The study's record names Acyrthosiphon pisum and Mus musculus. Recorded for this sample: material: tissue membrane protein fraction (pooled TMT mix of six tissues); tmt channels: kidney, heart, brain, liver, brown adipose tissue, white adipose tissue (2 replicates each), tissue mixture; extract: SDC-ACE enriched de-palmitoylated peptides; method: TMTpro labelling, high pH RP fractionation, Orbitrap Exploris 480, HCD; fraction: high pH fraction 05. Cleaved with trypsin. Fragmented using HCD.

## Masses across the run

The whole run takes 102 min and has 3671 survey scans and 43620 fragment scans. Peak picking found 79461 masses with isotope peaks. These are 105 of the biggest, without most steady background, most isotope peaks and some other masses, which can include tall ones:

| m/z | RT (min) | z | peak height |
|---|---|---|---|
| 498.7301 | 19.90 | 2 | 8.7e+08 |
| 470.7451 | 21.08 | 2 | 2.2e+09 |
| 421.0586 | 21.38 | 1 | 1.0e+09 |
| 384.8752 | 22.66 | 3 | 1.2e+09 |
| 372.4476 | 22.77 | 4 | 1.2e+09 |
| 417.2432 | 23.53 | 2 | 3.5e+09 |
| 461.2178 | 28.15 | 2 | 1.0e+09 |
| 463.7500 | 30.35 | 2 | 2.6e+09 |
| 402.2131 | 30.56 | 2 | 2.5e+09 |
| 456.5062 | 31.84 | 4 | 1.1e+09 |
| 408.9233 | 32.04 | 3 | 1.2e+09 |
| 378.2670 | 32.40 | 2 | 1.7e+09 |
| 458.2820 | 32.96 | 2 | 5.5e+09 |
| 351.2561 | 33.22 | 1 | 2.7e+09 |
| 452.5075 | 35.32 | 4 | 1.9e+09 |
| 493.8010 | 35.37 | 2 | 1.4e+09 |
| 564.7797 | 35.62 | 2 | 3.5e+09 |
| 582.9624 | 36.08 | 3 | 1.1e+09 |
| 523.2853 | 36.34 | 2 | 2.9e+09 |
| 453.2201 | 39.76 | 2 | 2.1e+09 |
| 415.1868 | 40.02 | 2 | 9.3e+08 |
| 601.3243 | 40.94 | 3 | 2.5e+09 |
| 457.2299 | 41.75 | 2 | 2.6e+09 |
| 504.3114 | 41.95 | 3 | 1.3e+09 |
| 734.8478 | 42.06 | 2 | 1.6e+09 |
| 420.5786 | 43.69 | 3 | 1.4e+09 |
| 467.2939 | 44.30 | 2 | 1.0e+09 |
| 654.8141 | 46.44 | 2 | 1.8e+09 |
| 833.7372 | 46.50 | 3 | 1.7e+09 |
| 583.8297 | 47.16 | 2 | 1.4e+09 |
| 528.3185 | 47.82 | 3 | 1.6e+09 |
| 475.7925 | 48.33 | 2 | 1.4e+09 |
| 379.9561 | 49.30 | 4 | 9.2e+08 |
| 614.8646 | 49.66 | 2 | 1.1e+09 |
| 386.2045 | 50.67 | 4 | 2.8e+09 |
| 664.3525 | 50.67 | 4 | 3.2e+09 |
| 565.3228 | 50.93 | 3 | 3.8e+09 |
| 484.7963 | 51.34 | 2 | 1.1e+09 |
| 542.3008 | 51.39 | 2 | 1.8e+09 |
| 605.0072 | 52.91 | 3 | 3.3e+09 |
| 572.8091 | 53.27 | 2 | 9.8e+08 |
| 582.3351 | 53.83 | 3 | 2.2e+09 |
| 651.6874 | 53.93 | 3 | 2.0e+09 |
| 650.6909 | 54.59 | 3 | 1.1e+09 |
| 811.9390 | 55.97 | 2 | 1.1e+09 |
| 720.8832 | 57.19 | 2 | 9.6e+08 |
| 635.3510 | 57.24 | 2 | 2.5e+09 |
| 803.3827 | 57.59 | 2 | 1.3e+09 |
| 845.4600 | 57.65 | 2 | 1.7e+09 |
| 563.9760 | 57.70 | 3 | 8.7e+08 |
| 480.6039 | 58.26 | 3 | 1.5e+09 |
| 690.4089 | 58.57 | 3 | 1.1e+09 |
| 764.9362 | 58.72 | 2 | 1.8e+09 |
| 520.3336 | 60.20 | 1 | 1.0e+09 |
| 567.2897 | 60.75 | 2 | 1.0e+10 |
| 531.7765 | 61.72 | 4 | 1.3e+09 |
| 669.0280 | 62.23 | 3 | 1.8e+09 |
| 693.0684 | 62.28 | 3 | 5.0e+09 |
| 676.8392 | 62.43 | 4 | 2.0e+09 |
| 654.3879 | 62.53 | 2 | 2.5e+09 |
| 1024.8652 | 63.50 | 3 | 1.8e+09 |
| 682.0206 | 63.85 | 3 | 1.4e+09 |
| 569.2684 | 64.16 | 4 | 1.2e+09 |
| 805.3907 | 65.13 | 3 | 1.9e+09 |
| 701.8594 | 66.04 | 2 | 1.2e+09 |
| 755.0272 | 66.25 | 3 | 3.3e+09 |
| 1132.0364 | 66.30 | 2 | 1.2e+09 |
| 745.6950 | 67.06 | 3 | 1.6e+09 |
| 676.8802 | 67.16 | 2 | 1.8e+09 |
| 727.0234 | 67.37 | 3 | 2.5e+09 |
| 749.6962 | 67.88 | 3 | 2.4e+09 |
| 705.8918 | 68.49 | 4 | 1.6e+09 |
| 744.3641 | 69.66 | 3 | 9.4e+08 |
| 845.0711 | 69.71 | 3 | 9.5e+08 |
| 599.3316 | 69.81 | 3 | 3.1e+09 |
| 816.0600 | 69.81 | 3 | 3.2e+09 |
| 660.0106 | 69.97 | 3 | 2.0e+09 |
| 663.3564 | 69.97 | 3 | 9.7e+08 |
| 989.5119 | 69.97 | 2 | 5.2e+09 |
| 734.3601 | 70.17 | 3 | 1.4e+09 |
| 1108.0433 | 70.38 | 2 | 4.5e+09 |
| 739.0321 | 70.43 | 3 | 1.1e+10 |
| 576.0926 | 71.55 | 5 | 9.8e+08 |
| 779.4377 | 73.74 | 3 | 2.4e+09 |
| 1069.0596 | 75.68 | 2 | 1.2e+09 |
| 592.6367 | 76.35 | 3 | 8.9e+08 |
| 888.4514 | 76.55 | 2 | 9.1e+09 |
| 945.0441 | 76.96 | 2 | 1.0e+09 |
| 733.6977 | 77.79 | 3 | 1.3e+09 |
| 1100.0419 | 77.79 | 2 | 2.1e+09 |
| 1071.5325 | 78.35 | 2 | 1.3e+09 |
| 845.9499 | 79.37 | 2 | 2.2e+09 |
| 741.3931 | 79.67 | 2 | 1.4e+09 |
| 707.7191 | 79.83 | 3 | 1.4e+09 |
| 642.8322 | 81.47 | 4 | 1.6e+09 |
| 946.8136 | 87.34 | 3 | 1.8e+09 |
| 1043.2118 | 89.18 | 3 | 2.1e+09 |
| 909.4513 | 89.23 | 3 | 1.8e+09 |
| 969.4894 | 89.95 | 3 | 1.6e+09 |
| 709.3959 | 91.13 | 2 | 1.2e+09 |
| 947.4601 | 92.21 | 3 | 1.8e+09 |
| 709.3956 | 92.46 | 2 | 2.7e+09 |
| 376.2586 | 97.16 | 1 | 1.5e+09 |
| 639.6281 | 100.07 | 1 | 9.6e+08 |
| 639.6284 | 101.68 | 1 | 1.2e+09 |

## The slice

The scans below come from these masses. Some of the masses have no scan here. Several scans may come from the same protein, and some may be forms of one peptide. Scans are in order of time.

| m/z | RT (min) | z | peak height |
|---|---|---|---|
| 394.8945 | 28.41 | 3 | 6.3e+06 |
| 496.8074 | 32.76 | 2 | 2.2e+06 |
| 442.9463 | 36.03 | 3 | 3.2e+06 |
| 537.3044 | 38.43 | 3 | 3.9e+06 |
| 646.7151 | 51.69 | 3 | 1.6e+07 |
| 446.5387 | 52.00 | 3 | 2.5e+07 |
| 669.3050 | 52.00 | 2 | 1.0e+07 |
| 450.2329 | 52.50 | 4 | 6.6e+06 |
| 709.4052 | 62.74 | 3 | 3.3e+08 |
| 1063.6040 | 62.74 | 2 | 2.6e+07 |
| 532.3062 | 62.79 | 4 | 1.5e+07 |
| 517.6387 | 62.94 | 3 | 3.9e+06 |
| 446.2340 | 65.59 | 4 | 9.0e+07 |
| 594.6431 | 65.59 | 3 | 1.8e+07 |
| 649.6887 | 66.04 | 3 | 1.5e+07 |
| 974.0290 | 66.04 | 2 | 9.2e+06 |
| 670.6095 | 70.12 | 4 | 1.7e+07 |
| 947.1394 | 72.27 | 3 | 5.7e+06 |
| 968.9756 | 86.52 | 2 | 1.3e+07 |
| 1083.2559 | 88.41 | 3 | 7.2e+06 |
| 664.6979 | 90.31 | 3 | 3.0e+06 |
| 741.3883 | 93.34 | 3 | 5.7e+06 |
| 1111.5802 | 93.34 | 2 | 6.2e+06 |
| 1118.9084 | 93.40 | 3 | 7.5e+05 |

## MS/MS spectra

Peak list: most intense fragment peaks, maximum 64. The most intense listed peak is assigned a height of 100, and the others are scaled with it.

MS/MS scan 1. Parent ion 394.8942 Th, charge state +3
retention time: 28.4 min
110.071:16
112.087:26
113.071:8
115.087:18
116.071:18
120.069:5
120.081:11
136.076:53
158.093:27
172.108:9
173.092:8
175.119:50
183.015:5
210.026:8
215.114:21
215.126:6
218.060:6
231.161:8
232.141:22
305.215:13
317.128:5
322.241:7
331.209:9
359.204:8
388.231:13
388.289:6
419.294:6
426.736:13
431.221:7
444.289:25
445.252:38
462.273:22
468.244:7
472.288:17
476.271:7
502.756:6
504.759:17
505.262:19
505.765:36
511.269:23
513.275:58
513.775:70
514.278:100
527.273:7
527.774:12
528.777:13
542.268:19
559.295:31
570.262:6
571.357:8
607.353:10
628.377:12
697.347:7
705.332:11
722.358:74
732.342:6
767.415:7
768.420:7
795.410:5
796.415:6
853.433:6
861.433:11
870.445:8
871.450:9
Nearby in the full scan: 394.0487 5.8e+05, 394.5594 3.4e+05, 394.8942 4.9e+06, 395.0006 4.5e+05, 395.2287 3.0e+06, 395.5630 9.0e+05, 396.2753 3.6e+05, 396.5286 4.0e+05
Proposed peptide: (tmtpro)-RYNGGVGR
Conf.: 99%
Fragment ions:
imm R-NH3 112.087
imm Y 136.076
y1-NH3 158.093
y1 175.119
y2-NH3 215.114
b1^2+ 231.161
y2 232.141
cleaved tag 305.215
y3 331.209
y4 388.231
b5^2+ 426.736
y5 445.252
b6^2+ 476.271
y6-NH3 542.268
y6 559.295
b2-NH3 607.353
y7-NH3 705.332
y7 722.358

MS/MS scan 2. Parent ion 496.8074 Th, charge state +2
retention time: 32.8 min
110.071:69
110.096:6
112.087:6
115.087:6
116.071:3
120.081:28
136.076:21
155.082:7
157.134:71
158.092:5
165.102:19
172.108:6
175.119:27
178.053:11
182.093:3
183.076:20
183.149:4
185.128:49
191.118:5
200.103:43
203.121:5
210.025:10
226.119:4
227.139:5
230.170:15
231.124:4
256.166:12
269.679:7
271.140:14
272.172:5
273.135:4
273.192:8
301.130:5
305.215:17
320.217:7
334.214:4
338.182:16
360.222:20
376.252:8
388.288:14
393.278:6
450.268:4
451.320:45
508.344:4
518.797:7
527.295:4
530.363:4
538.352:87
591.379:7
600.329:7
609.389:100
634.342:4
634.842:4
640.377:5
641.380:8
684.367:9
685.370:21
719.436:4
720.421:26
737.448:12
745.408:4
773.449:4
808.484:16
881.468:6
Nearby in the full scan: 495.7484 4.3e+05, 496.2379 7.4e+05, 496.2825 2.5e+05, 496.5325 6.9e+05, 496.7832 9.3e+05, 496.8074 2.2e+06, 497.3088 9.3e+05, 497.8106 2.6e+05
Proposed peptide: AIAQASK(tmtpro)
Conf.: 98%
Fragment ions:
a2 157.134
AQ-CO internal 172.108
b2 185.128
AQ internal 200.103
b3 256.166
AQA internal 271.140
cleaved tag 305.215
y4-H2O^2+ 360.222
y1 451.320
y2 538.352
y3-H2O 591.379
y3 609.389
y4-H2O 719.436
y4-NH3 720.421
y4 737.448
y5 808.484

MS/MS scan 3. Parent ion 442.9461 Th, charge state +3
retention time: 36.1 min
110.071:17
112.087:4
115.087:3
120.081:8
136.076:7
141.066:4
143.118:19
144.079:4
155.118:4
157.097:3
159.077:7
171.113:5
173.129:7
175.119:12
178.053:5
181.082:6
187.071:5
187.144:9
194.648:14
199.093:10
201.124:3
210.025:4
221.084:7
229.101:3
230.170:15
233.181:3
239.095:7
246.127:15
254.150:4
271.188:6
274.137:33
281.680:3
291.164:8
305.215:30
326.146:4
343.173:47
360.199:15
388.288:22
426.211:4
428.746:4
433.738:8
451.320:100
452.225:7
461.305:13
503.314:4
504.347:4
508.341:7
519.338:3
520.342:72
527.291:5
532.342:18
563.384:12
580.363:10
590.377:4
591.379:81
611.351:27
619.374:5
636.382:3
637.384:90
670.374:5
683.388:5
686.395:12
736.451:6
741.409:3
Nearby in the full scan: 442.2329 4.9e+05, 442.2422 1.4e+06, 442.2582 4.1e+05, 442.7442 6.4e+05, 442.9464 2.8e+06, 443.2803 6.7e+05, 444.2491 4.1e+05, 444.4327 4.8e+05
Proposed peptide: SK(tmtpro)AVGEK(tmtpro)
Conf.: 98%
Fragment ions:
AV-CO internal 143.118
VG internal 157.097
GE-CO internal 159.077
AV internal 171.113
GE internal 187.071
y2-H2O^2+ 281.680
cleaved tag 305.215
y1 451.320
b2-NH3 503.314
K(tmtpro)A internal 504.347
b2 520.342
a3 563.384
y2 580.363
b3 591.379
y3-H2O 619.374
y3 637.384
y4 736.451

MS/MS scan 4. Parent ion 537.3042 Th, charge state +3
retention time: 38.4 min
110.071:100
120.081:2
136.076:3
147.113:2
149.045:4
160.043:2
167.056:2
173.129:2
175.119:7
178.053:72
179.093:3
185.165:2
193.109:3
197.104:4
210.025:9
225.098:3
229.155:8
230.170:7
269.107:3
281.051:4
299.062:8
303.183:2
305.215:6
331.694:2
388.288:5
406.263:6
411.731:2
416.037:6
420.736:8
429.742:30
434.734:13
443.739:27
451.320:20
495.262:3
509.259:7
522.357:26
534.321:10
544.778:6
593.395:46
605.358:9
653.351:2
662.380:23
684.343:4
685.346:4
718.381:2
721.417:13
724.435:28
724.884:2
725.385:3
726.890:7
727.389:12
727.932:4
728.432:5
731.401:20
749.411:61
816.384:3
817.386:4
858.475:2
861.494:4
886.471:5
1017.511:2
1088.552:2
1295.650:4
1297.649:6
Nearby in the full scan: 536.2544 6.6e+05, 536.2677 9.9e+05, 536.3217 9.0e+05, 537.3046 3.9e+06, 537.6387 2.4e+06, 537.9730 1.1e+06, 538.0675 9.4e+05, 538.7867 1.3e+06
Proposed peptide: (tmtpro)-TQAGSHMAAK(tmtpro)
Conf.: 99%
Fragment ions:
imm H 110.071
SH-CO internal 197.104
SH internal 225.098
HM internal 269.107
cleaved tag 305.215
b1 406.263
b6-H2O^2+ 434.734
b6^2+ 443.739
y1 451.320
b7^2+ 509.259
y2 522.357
b2 534.321
b8^2+ 544.778
y3 593.395
b3 605.358
b4 662.380
a5 721.417
y4 724.435
b5-H2O 731.401
b5 749.411
a6 858.475
y5 861.494
b6 886.471
b7 1017.511
b8 1088.552

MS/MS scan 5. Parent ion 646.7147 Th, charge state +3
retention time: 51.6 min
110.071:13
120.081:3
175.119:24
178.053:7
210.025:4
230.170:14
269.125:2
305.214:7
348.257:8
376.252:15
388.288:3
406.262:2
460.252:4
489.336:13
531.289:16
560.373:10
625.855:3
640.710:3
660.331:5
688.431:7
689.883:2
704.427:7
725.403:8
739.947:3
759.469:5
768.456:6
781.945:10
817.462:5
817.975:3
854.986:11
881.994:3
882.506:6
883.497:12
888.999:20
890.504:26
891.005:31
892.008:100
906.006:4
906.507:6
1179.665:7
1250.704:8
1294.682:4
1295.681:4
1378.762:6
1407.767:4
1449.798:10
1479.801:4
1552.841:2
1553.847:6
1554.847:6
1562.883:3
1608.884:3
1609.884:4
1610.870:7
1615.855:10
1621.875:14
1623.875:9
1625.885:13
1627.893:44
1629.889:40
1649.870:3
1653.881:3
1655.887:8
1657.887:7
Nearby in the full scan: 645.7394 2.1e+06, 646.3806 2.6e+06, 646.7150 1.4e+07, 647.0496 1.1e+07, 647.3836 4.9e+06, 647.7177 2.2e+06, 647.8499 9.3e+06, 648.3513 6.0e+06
Proposed peptide: (tmtpro)-AIAQASK(tmtpro)EAGVER
Conf.: 99%
Fragment ions:
y1 175.119
cleaved tag 305.214
a1 348.257
b1 376.252
y4 460.252
b2 489.336
y5 531.289
b3 560.373
y9^2+ 625.855
p-H2O^3+ 640.710
y6 660.331
b4 688.431
y10^2+ 689.883
b8^2+ 704.427
y11^2+ 725.403
b9^2+ 739.947
b5 759.469
b10^2+ 768.456
y12^2+ 781.945
b12^2+ 882.506
y8 1179.665
y9 1250.704
y10 1378.762
y11 1449.798
y12 1562.883

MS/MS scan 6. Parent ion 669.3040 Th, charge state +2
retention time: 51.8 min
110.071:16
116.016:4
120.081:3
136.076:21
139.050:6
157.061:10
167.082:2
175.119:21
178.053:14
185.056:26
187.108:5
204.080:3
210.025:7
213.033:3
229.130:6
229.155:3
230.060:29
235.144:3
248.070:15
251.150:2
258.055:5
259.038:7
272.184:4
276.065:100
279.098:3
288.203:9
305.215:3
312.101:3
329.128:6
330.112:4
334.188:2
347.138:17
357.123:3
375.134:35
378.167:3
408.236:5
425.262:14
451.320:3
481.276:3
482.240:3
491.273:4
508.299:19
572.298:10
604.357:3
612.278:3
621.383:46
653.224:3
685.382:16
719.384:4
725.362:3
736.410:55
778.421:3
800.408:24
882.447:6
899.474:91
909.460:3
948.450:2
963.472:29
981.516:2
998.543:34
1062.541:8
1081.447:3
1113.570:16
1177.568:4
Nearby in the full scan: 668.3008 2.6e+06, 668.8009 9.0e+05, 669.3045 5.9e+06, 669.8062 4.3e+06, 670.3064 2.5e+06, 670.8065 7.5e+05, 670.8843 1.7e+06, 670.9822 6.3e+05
Proposed peptide: C(cam)DVYDIM(ox)HLR
Conf.: 99%
Fragment ions:
imm H 110.071
imm Y 136.076
y1 175.119
a2 248.070
HL internal 251.150
b2-H2O 258.055
b2 276.065
YD internal 279.098
y2 288.203
a3 347.138
b3-H2O 357.123
b3 375.134
DVY internal 378.167
y3-NH3 408.236
y3 425.262
y7^2+ 482.240
y4-CH4SO 508.299
y4 572.298
y5-CH4SO 621.383
b5 653.224
y5 685.382
y6-CH4SO 736.410
y6 800.408
y7-CH4SO 899.474
y7 963.472
y8-CH4SO 998.543
y8 1062.541
y9-CH4SO 1113.570
y9 1177.568

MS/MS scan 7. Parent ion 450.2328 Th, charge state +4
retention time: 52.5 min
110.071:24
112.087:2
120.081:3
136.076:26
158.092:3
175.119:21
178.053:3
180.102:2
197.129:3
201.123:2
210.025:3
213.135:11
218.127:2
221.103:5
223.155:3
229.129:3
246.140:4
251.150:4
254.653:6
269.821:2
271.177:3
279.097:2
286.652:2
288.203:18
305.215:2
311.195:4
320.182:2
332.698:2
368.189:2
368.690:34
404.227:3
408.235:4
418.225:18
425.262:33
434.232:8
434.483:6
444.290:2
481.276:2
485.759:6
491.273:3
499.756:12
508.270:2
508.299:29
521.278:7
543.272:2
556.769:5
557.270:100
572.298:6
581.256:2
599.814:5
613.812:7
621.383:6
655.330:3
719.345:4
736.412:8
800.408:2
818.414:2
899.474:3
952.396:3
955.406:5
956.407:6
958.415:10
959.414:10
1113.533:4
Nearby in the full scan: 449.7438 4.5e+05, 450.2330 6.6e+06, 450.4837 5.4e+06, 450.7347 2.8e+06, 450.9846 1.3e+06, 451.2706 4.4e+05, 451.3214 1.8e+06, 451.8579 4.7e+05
Against scan 6, this peptide measures about 460.31 Da heavier. The peaks in common include that scan's y1, y2, y3, y4 and y6. Moved by the same mass: that scan's b5 to 1113.533 (b6 here).
Proposed peptide: (tmtpro)-RC(cam)DVYDIM(ox)HLR
Conf.: 99%
Fragment ions:
imm H 110.071
imm R-NH3 112.087
imm Y 136.076
y1-NH3 158.092
y1 175.119
y3^2+ 213.135
HL-CO internal 223.155
y5^3+ 229.129
HL internal 251.150
y4-CH4SO^2+ 254.653
y2-NH3 271.177
YD internal 279.097
y4^2+ 286.652
y2 288.203
cleaved tag 305.215
b3^2+ 368.690
y3-NH3 408.235
b4^2+ 418.225
y3 425.262
p-CH4SO^4+ 434.232
p-CH4SO^4+ iso1 434.483
b5^2+ 499.756
y4-CH4SO 508.299
b6^2+ 557.270
y4 572.298
b7^2+ 613.812
y5-CH4SO 621.383
b3-NH3 719.345
y6-CH4SO 736.412
y6 800.408
b4-NH3 818.414
y7-CH4SO 899.474
b6 1113.533

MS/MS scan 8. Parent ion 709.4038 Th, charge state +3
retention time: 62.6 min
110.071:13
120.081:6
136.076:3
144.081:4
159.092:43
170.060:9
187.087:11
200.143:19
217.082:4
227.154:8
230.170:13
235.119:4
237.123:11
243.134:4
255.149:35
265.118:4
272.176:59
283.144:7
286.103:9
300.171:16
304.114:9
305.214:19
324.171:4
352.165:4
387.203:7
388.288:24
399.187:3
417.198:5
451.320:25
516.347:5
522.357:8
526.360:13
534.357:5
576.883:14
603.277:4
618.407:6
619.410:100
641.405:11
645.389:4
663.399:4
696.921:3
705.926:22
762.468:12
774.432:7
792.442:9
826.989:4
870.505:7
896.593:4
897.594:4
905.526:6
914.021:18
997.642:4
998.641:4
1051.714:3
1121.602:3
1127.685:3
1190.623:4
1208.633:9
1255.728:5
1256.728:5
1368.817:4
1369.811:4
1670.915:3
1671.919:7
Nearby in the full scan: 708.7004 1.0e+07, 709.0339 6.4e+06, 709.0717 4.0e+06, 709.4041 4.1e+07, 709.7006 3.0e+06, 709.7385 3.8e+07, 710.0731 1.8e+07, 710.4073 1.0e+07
Proposed peptide: WLSSEIEETK(tmtpro)PAK(tmtpro)
Conf.: 99%
Fragment ions:
imm W 159.092
SE internal 217.082
EI internal 243.134
a2 272.176
SSE-H2O internal 286.103
b2 300.171
SSE internal 304.114
cleaved tag 305.214
b3 387.203
LSSE internal 417.198
y1 451.320
TK(tmtpro)-H2O internal 516.347
y2 522.357
y4^2+ 526.360
TK(tmtpro) internal 534.357
y5^2+ 576.883
b5 603.277
y3 619.410
y6^2+ 641.405
ETK(tmtpro)-H2O internal 645.389
ETK(tmtpro) internal 663.399
y7-H2O^2+ 696.921
y7^2+ 705.926
y8^2+ 762.468
EETK(tmtpro) internal 792.442
y9^2+ 826.989
y10^2+ 870.505
y11^2+ 914.021
y4 1051.714

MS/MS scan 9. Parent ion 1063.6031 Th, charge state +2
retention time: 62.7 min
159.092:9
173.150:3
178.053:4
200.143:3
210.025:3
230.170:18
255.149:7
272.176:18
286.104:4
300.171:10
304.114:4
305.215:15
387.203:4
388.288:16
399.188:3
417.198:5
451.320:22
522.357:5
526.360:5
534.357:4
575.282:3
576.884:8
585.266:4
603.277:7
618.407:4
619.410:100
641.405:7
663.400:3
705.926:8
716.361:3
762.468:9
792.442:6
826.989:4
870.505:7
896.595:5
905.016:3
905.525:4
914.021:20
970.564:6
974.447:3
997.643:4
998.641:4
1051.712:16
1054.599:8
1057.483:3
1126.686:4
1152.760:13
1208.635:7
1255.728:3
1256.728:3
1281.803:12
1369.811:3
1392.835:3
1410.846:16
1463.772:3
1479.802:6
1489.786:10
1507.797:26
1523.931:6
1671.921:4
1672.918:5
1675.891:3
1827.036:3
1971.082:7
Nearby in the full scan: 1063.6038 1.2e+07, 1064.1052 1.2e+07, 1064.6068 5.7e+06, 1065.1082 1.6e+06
The same neutral mass as scan 8, at another charge and at about the same time. Recurring here: that scan's y3, y4, y6^2+, y7^2+, y8^2+, y9^2+, y10^2+ and y11^2+.
Proposed peptide: WLSSEIEETK(tmtpro)PAK(tmtpro)
Conf.: 99%
Fragment ions:
imm W 159.092
a2 272.176
SSE-H2O internal 286.104
b2 300.171
SSE internal 304.114
cleaved tag 305.215
b3 387.203
LSSE internal 417.198
y1 451.320
y2 522.357
TK(tmtpro) internal 534.357
a5 575.282
b5-H2O 585.266
b5 603.277
y3 619.410
y6^2+ 641.405
ETK(tmtpro) internal 663.400
y7^2+ 705.926
b6 716.361
y8^2+ 762.468
EETK(tmtpro) internal 792.442
y9^2+ 826.989
y10^2+ 870.505
y11-H2O^2+ 905.016
y11-H2O^2+ iso1 905.525
y11^2+ 914.021
y12^2+ 970.564
b8 974.447
y4 1051.712
p-H2O^2+ 1054.599
b9-H2O 1057.483
y5 1152.760
y6 1281.803
y7-H2O 1392.835
y7 1410.846
a10 1479.802
b10-H2O 1489.786
b10 1507.797
y8 1523.931
b12 1675.891
y11 1827.036

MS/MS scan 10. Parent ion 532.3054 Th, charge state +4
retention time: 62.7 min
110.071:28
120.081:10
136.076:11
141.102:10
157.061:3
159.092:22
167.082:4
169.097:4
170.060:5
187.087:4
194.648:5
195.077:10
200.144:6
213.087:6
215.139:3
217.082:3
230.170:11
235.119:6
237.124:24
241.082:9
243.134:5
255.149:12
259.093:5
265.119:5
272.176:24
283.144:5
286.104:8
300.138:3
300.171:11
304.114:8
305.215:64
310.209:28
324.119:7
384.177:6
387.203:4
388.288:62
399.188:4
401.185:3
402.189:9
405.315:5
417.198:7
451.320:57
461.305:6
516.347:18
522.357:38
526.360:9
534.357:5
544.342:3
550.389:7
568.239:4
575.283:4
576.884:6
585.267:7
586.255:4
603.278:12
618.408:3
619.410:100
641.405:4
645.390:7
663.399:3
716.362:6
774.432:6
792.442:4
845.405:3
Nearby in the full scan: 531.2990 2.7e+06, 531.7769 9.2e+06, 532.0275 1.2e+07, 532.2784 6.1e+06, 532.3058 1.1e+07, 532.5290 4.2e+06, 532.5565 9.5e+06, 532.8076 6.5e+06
The same neutral mass as scan 9, in a different charge state and at about the same time. The peaks in common include that scan's b2, b3, b5, b6, y1, y2, y3 and y6^2+.
Proposed peptide: WLSSEIEETK(tmtpro)PAK(tmtpro)
Conf.: 99%
Fragment ions:
PA-CO internal 141.102
imm W 159.092
PA internal 169.097
EI-CO internal 215.139
SE internal 217.082
EE-H2O internal 241.082
EI internal 243.134
EE internal 259.093
a2 272.176
SSE-H2O internal 286.104
b2 300.171
SSE internal 304.114
cleaved tag 305.215
y3^2+ 310.209
b3 387.203
LSSE internal 417.198
y1 451.320
TK(tmtpro)-H2O internal 516.347
y2 522.357
y4^2+ 526.360
TK(tmtpro) internal 534.357
a5 575.283
y5^2+ 576.884
b5-H2O 585.267
b5 603.278
y3 619.410
y6^2+ 641.405
ETK(tmtpro)-H2O internal 645.390
ETK(tmtpro) internal 663.399
b6 716.362
EETK(tmtpro) internal 792.442
b7 845.405

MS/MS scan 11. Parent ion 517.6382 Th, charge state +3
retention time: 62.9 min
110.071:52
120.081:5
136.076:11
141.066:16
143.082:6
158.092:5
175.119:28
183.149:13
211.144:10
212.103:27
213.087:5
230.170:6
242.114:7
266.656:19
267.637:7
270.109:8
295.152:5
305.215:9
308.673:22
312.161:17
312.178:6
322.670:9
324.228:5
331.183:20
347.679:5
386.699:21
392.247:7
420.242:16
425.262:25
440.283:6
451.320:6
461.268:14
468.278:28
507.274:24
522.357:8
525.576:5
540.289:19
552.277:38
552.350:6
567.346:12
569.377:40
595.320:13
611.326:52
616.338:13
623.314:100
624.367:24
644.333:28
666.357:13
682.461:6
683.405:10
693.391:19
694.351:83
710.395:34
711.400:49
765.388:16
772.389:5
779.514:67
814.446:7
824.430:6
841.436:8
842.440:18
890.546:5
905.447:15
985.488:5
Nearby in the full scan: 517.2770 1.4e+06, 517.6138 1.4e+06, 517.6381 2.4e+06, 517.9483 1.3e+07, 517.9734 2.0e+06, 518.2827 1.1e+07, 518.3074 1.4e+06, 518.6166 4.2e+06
Proposed peptide: (tmtpro)-DSHQPLPLLAR
Conf.: 99%
Fragment ions:
imm H 110.071
y1-NH3 158.092
y1 175.119
cleaved tag 305.215
b3^2+ 322.670
LPL internal 324.228
b4^2+ 386.699
a1 392.247
b1 420.242
b2 507.274
b7^2+ 540.289
y5-NH3 552.350
y5 569.377
a3 616.338
b3 644.333
y6 682.461
b4 772.389
y7 779.514
y8-NH3 890.546
Likely co-fragmented peptide: (tmtpro)-YVGSMVADIHR, 3+, precursor 517.95. Ions: y2 312.178, y3 425.262, b2 567.346, y5 611.326, b3 624.367, y6 710.395, b4 711.400, y7 841.436, b5 842.440, y9 985.488

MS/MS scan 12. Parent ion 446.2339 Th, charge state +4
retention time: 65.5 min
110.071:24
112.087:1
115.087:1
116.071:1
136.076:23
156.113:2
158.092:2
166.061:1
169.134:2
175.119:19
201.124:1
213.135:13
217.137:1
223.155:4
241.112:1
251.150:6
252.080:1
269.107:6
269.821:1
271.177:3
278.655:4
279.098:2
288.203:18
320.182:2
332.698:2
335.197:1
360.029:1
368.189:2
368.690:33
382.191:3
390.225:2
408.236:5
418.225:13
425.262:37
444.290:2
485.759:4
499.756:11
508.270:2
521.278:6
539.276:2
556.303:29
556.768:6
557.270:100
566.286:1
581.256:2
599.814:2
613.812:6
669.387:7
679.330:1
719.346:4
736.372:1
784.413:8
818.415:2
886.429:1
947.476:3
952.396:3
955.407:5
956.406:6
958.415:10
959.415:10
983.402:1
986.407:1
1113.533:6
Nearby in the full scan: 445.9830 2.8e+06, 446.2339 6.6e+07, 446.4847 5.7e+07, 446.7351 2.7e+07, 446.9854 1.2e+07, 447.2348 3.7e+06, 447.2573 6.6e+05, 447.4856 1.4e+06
Relative to scan 7, this peptide measures about 16.00 Da lighter. Recurring here: that scan's b5^2+, b6, b6^2+, b7^2+, y1, y2, y3 and y3^2+. Shifted by that mass, divided by the ion's charge: scan 7's y4 to 556.303, y4^2+ to 278.655, y6 to 784.413.
Proposed peptide: (tmtpro)-RC(cam)DVYDIMHLR
Conf.: 99%
Fragment ions:
imm H 110.071
imm R-NH3 112.087
imm Y 136.076
y1-NH3 158.092
y1 175.119
y3^2+ 213.135
HL-CO internal 223.155
MH-CO internal 241.112
HL internal 251.150
MH internal 269.107
y2-NH3 271.177
y4^2+ 278.655
YD internal 279.098
y2 288.203
y5^2+ 335.197
b3^2+ 368.690
IMH internal 382.191
y3-NH3 408.236
b4^2+ 418.225
y3 425.262
b5^2+ 499.756
y4-NH3 539.276
y4 556.303
b6^2+ 557.270
b7^2+ 613.812
y5 669.387
b8^2+ 679.330
b3-NH3 719.346
b3 736.372
y6 784.413
b4-NH3 818.415
y7 947.476
b6 1113.533

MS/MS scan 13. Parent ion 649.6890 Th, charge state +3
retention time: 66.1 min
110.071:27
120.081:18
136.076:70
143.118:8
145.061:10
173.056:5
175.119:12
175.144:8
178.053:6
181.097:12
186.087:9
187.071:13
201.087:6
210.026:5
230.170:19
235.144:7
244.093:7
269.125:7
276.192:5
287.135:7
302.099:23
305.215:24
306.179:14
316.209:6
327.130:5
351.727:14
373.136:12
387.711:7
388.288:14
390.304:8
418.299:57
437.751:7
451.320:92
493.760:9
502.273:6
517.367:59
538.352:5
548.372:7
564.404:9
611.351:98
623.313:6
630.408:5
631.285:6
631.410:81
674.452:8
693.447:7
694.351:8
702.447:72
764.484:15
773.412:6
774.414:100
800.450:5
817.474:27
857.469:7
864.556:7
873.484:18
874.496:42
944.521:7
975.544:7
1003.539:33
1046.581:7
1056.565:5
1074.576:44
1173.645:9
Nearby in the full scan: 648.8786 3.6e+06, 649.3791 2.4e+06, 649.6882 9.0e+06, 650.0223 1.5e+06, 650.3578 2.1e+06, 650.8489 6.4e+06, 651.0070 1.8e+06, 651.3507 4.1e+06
Proposed peptide: (tmtpro)-LVNADGEAVYC(cam)K(tmtpro)
Conf.: 99%
Fragment ions:
imm Y 136.076
DG-CO internal 145.061
DG internal 173.056
NA internal 186.087
AD internal 187.071
EA internal 201.087
ADG internal 244.093
DGE internal 302.099
cleaved tag 305.215
y2^2+ 306.179
ADGE internal 373.136
y3^2+ 387.711
a1 390.304
b1 418.299
y1 451.320
b2 517.367
y2 611.351
y8^2+ 623.313
b3 631.410
a4 674.452
b4 702.447
y3 774.414
b5-NH3 800.450
b5 817.474
b6-NH3 857.469
y4 873.484
b6 874.496
y5 944.521
a7 975.544
b7 1003.539
a8 1046.581
b8-H2O 1056.565
b8 1074.576
b9 1173.645

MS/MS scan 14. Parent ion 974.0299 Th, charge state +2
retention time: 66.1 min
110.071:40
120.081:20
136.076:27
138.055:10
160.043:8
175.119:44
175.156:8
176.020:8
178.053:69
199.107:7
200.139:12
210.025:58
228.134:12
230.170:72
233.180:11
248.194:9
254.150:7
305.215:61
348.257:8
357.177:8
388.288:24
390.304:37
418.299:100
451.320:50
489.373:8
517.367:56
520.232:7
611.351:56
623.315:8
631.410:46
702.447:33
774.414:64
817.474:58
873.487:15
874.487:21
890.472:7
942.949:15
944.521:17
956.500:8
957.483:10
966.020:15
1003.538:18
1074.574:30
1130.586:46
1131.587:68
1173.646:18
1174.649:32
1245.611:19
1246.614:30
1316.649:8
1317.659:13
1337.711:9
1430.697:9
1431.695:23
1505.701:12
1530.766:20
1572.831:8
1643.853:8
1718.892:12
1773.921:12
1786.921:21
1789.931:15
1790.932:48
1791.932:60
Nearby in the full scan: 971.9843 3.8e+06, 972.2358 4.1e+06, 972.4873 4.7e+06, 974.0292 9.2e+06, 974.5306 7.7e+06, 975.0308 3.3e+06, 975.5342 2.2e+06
The same neutral mass as scan 13, at another charge and at about the same time. Shared peaks include scan 13's b8, b9, y1, y2, y3, y4, y5 and y8^2+.
Proposed peptide: (tmtpro)-LVNADGEAVYC(cam)K(tmtpro)
Conf.: 99%
Fragment ions:
imm Y 136.076
cleaved tag 305.215
GEAV internal 357.177
a1 390.304
b1 418.299
y1 451.320
a2 489.373
b2 517.367
y2 611.351
y8^2+ 623.315
b3 631.410
b4 702.447
y3 774.414
b5 817.474
y4 873.487
y5 944.521
b7 1003.538
b8 1074.574
y7 1130.586
b9 1173.646
y8 1245.611
y9 1316.649
y10 1430.697

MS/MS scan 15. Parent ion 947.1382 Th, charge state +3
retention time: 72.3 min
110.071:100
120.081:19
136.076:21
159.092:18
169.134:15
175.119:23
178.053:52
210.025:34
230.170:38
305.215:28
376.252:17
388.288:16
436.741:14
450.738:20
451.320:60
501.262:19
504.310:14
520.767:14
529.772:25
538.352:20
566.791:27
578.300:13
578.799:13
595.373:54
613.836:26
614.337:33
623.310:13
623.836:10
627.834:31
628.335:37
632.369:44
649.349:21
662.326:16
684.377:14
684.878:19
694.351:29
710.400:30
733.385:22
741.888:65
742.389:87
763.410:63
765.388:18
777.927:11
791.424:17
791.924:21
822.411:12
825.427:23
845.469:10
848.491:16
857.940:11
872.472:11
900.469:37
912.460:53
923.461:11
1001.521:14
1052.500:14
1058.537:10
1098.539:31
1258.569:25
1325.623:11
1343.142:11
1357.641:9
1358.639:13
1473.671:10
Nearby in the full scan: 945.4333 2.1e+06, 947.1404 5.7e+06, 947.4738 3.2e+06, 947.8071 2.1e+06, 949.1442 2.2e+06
Proposed peptide: (tmtpro)-AQQMHTGPVLDVC(cam)WSDDGSK(tmtpro)
Conf.: 99%
Fragment ions:
imm H 110.071
imm W 159.092
cleaved tag 305.215
b1 376.252
b5^2+ 450.738
y1 451.320
b6^2+ 501.262
b2 504.310
b7-H2O^2+ 520.767
b7^2+ 529.772
y2 538.352
b8^2+ 578.300
b8^2+ iso1 578.799
y3 595.373
b9^2+ 627.834
b9^2+ iso1 628.335
b3 632.369
b10^2+ 684.377
b10^2+ iso1 684.878
y4 710.400
b11^2+ 741.888
b11^2+ iso1 742.389
b4 763.410
b12^2+ 791.424
b12^2+ iso1 791.924
y5 825.427
a5 872.472
b5 900.469
y6 912.460
b6 1001.521
b7 1058.537
y7 1098.539
y8 1258.569
y9 1357.641
y9 iso1 1358.639

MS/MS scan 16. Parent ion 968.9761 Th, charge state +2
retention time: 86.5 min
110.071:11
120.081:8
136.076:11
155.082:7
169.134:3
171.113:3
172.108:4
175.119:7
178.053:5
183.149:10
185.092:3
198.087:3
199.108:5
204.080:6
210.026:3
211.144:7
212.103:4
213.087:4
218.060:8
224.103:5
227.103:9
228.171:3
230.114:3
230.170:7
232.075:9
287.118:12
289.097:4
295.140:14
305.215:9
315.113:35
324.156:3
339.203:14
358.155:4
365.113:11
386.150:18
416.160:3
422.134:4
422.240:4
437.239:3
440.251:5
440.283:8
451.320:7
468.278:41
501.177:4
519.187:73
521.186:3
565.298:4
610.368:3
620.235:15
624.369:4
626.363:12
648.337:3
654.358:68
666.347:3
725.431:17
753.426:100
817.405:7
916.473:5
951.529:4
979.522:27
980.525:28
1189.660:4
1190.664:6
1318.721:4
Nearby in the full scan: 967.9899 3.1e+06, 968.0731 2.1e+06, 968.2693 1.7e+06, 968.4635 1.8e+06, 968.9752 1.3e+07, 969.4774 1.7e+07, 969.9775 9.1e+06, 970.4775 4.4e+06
Proposed peptide: (tmtpro)-YWVPEPLQTPGC(cam)AD
Conf.: 99%
Fragment ions:
imm Y 136.076
PG internal 155.082
TP-CO internal 171.113
PL-CO internal 183.149
TP internal 199.108
C(cam)A-CO internal 204.080
PL internal 211.144
QT-H2O internal 212.103
GC(cam) internal 218.060
PE internal 227.103
QT internal 230.114
C(cam)A internal 232.075
GC(cam)A internal 289.097
cleaved tag 305.215
PGC(cam) internal 315.113
PEP internal 324.156
PLQ internal 339.203
y3 365.113
PGC(cam)A internal 386.150
TPGC(cam) internal 416.160
y4 422.134
PEPL internal 437.239
PLQT internal 440.251
a1 440.283
b1 468.278
y5-H2O 501.177
y5 519.187
PEPLQ internal 565.298
y6 620.235
a2 626.363
b2 654.358
PEPLQT internal 666.347
a3 725.431
b3 753.426
a5 951.529
b5 979.522
b5 iso1 980.525
b7 1189.660

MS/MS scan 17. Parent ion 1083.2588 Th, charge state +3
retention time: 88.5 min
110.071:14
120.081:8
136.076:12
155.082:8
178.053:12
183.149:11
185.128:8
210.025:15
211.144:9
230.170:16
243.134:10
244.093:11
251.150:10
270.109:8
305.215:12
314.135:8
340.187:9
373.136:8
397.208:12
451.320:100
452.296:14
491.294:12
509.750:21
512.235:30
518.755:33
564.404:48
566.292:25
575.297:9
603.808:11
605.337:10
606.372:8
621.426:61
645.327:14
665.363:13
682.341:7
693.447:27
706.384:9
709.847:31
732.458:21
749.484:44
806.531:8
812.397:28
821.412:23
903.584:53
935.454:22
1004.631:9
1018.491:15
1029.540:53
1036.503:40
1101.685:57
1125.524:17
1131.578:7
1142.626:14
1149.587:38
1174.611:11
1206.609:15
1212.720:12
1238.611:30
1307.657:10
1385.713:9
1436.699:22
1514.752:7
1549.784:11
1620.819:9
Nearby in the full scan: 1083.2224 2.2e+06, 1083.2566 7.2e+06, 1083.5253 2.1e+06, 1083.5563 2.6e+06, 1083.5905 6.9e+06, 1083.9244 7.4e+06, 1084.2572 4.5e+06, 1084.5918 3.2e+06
Proposed peptide: IHISDVM(ox)PTDLPGLEDLGVQPTPLELK(tmtpro)
Conf.: 99%
Fragment ions:
imm H 110.071
b2 251.150
cleaved tag 305.215
PTD internal 314.135
PLE internal 340.187
PGLE internal 397.208
y1 451.320
y5^2+ 452.296
PGLED internal 512.235
y2 564.404
b5 566.292
y8-H2O^2+ 606.372
b6 665.363
y3 693.447
y4 806.531
b7 812.397
y5 903.584
y6 1004.631
y7 1101.685
b10 1125.524
b11-CH4SO 1174.611
y8-NH3 1212.720
b11 1238.611

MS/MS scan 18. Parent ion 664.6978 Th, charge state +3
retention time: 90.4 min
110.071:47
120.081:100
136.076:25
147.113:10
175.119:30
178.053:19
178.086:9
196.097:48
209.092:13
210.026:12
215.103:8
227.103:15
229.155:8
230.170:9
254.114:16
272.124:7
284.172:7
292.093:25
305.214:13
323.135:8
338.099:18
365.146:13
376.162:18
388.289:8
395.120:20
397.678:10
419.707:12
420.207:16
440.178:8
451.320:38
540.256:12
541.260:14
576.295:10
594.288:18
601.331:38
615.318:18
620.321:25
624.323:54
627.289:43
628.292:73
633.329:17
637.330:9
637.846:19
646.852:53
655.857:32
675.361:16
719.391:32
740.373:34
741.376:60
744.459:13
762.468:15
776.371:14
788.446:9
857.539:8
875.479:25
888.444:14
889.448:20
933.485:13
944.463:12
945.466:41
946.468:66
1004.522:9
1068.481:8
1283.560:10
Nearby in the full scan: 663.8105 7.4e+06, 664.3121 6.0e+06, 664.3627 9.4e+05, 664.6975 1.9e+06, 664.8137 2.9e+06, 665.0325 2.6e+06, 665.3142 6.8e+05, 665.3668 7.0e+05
Proposed peptide: (tmtpro)-EEGVVDALSIVC(cam)QLR
Conf.: 90%
Fragment ions:
y1 175.119
cleaved tag 305.214
y4 576.295
b3 620.321
y5 675.361
b4 719.391
y6 788.446
y7 875.479
b6 933.485
b7 1004.522

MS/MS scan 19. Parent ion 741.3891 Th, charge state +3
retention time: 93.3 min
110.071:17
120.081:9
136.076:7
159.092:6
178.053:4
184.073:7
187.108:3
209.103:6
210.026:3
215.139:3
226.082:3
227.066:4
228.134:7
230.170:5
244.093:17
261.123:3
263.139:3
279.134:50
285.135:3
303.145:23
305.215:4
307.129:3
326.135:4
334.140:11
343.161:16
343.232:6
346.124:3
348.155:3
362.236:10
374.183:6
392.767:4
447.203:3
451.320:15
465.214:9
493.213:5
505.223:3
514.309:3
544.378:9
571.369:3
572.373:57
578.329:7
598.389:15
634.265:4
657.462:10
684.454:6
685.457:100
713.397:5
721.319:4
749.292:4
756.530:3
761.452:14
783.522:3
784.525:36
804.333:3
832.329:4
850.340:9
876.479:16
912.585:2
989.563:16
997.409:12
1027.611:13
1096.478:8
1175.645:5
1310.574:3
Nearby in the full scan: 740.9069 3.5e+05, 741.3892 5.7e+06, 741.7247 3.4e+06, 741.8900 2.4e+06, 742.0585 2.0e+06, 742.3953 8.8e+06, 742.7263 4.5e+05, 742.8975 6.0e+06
Proposed peptide: (tmtpro)-GPLLVQDVVFTDEMAHF
Conf.: 99%
Fragment ions:
imm H 110.071
imm F 120.081
AH internal 209.103
VQ internal 228.134
QD internal 244.093
y2-H2O 285.135
y2 303.145
cleaved tag 305.215
VQD internal 343.161
TDE internal 346.124
b1 362.236
y3 374.183
y4 505.223
a3 544.378
b3 572.373
y5 634.265
a4 657.462
b4 685.457
y6 749.292
a5 756.530
b5 784.525
y7-H2O 832.329
y7 850.340
b6 912.585
y8 997.409
b7 1027.611
y9 1096.478
y11 1310.574

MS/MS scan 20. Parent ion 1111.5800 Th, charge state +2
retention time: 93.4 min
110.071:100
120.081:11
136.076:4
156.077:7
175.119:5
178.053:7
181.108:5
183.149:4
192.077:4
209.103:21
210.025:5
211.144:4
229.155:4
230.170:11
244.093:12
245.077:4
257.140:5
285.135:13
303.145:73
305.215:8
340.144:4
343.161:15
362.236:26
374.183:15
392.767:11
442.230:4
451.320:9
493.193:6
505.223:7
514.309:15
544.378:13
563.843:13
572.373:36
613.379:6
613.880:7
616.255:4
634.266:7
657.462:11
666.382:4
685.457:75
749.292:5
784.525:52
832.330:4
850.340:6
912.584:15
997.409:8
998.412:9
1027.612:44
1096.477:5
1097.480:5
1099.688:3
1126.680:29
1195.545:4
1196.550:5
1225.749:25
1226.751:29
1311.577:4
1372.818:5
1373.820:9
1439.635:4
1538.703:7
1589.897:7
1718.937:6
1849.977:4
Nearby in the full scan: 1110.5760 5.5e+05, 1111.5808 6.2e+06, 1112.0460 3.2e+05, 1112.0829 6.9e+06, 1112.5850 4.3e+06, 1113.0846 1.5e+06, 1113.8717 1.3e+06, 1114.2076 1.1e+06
Same neutral mass as scan 19, at another charge and at about the same time. The peaks in common include scan 19's y2, y3, y4, y5, y6, y7, y8 and y9.
Proposed peptide: (tmtpro)-GPLLVQDVVFTDEMAHF
Conf.: 99%
Fragment ions:
imm H 110.071
imm F 120.081
AH-CO internal 181.108
PL-CO internal 183.149
AH internal 209.103
PL internal 211.144
QD internal 244.093
DE internal 245.077
y2-H2O 285.135
y2 303.145
cleaved tag 305.215
MAH internal 340.144
VQD internal 343.161
b1 362.236
y3 374.183
VQDV internal 442.230
FTDE internal 493.193
y4 505.223
a3 544.378
b3 572.373
y5-H2O 616.255
y5 634.266
a4 657.462
PLLVQD internal 666.382
b4 685.457
y6 749.292
b5 784.525
y7-H2O 832.330
y7 850.340
b6 912.584
y8 997.409
y8 iso1 998.412
b7 1027.612
y9 1096.477
y9 iso1 1097.480
b8 1126.680
y10 1195.545
y10 iso1 1196.550
b9 1225.749
b9 iso1 1226.751
b10 1372.818

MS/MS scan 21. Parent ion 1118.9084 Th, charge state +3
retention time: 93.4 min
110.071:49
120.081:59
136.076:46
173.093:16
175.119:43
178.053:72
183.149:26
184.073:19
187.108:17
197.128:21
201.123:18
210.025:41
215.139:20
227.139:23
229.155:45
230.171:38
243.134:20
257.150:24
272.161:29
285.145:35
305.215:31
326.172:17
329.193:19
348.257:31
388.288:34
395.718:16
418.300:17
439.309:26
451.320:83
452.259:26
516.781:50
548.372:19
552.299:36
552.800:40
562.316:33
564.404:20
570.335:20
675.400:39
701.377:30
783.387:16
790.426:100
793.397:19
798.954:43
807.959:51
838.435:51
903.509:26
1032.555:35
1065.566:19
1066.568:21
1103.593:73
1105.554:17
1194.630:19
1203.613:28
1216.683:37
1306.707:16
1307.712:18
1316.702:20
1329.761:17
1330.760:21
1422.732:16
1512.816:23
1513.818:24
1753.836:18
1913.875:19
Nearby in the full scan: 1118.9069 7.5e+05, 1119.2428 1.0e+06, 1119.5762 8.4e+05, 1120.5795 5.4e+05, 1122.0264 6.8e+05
Proposed peptide: (tmtpro)-EQIDLEALLLC(cam)SDEDLQNIHMQLGPR
Conf.: 99%
Fragment ions:
imm H 110.071
y1 175.119
cleaved tag 305.215
y3 329.193
b2 562.316
y5 570.335
b3 675.400
y6 701.377
b4 790.426
y7 838.435
b5 903.509
b6 1032.555
y9 1065.566
y9 iso1 1066.568
b7 1103.593
b8 1216.683
y11 1306.707
y11 iso1 1307.712
b9 1329.761
b9 iso1 1330.760

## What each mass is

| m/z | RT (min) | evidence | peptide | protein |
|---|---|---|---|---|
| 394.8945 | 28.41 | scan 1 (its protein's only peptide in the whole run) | (tmtpro)-RYNGGVGR | Rpl17 (rests on one peptide) |
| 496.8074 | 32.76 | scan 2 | AIAQASK(tmtpro) | Ndufa9 |
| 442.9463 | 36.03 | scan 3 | SK(tmtpro)AVGEK(tmtpro) | Ndufa9 |
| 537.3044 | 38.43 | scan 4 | (tmtpro)-TQAGSHMAAK(tmtpro) | Cat |
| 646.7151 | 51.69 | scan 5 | (tmtpro)-AIAQASK(tmtpro)EAGVER | Ndufa9 |
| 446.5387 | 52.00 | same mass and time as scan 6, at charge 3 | C(cam)DVYDIM(ox)HLR | Ndufa9 |
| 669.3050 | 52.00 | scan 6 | C(cam)DVYDIM(ox)HLR | Ndufa9 |
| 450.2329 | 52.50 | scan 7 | (tmtpro)-RC(cam)DVYDIM(ox)HLR | Ndufa9 |
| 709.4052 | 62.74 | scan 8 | WLSSEIEETK(tmtpro)PAK(tmtpro) | Ndufa9 |
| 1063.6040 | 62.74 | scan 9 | WLSSEIEETK(tmtpro)PAK(tmtpro) | Ndufa9 |
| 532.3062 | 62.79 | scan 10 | WLSSEIEETK(tmtpro)PAK(tmtpro) | Ndufa9 |
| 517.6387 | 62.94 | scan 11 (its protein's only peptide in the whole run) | (tmtpro)-DSHQPLPLLAR | Dusp15 (rests on one peptide) |
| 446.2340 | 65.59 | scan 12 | (tmtpro)-RC(cam)DVYDIMHLR | Ndufa9 |
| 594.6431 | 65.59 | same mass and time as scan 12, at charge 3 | (tmtpro)-RC(cam)DVYDIMHLR | Ndufa9 |
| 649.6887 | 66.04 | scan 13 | (tmtpro)-LVNADGEAVYC(cam)K(tmtpro) | Cat |
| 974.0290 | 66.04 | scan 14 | (tmtpro)-LVNADGEAVYC(cam)K(tmtpro) | Cat |
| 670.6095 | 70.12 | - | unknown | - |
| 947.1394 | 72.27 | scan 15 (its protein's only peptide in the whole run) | (tmtpro)-AQQMHTGPVLDVC(cam)WSDDGSK(tmtpro) | Rae1 (rests on one peptide) |
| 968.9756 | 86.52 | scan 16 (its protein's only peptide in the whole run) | (tmtpro)-YWVPEPLQTPGC(cam)AD | Mpv17l2 (rests on one peptide) |
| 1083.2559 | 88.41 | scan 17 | IHISDVM(ox)PTDLPGLEDLGVQPTPLELK(tmtpro) | Ndufa9 |
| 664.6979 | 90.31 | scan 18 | (tmtpro)-EEGVVDALSIVC(cam)QLR | Ptprr |
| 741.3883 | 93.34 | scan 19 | (tmtpro)-GPLLVQDVVFTDEMAHF | Cat |
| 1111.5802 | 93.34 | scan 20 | (tmtpro)-GPLLVQDVVFTDEMAHF | Cat |
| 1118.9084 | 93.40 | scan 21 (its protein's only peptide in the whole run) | (tmtpro)-EQIDLEALLLC(cam)SDEDLQNIHMQLGPR | Anks4b (rests on one peptide) |

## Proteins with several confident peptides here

- Scans 2, 3, 5, 6, 7, 8, 9, 10, 12 and 17: 7 peptides of NADH dehydrogenase [ubiquinone] 1 alpha subcomplex subunit 9, mitochondrial (Ndufa9, Q9DC69). These scans cover residues 85-95, 151-163, 183-189, 322-348 and 361-373 of its 377 residues.
- Scans 4, 13, 14, 19 and 20: 3 peptides of Catalase (Cat, P24270). These scans cover residues 48-64, 222-233 and 513-522 of its 527 residues.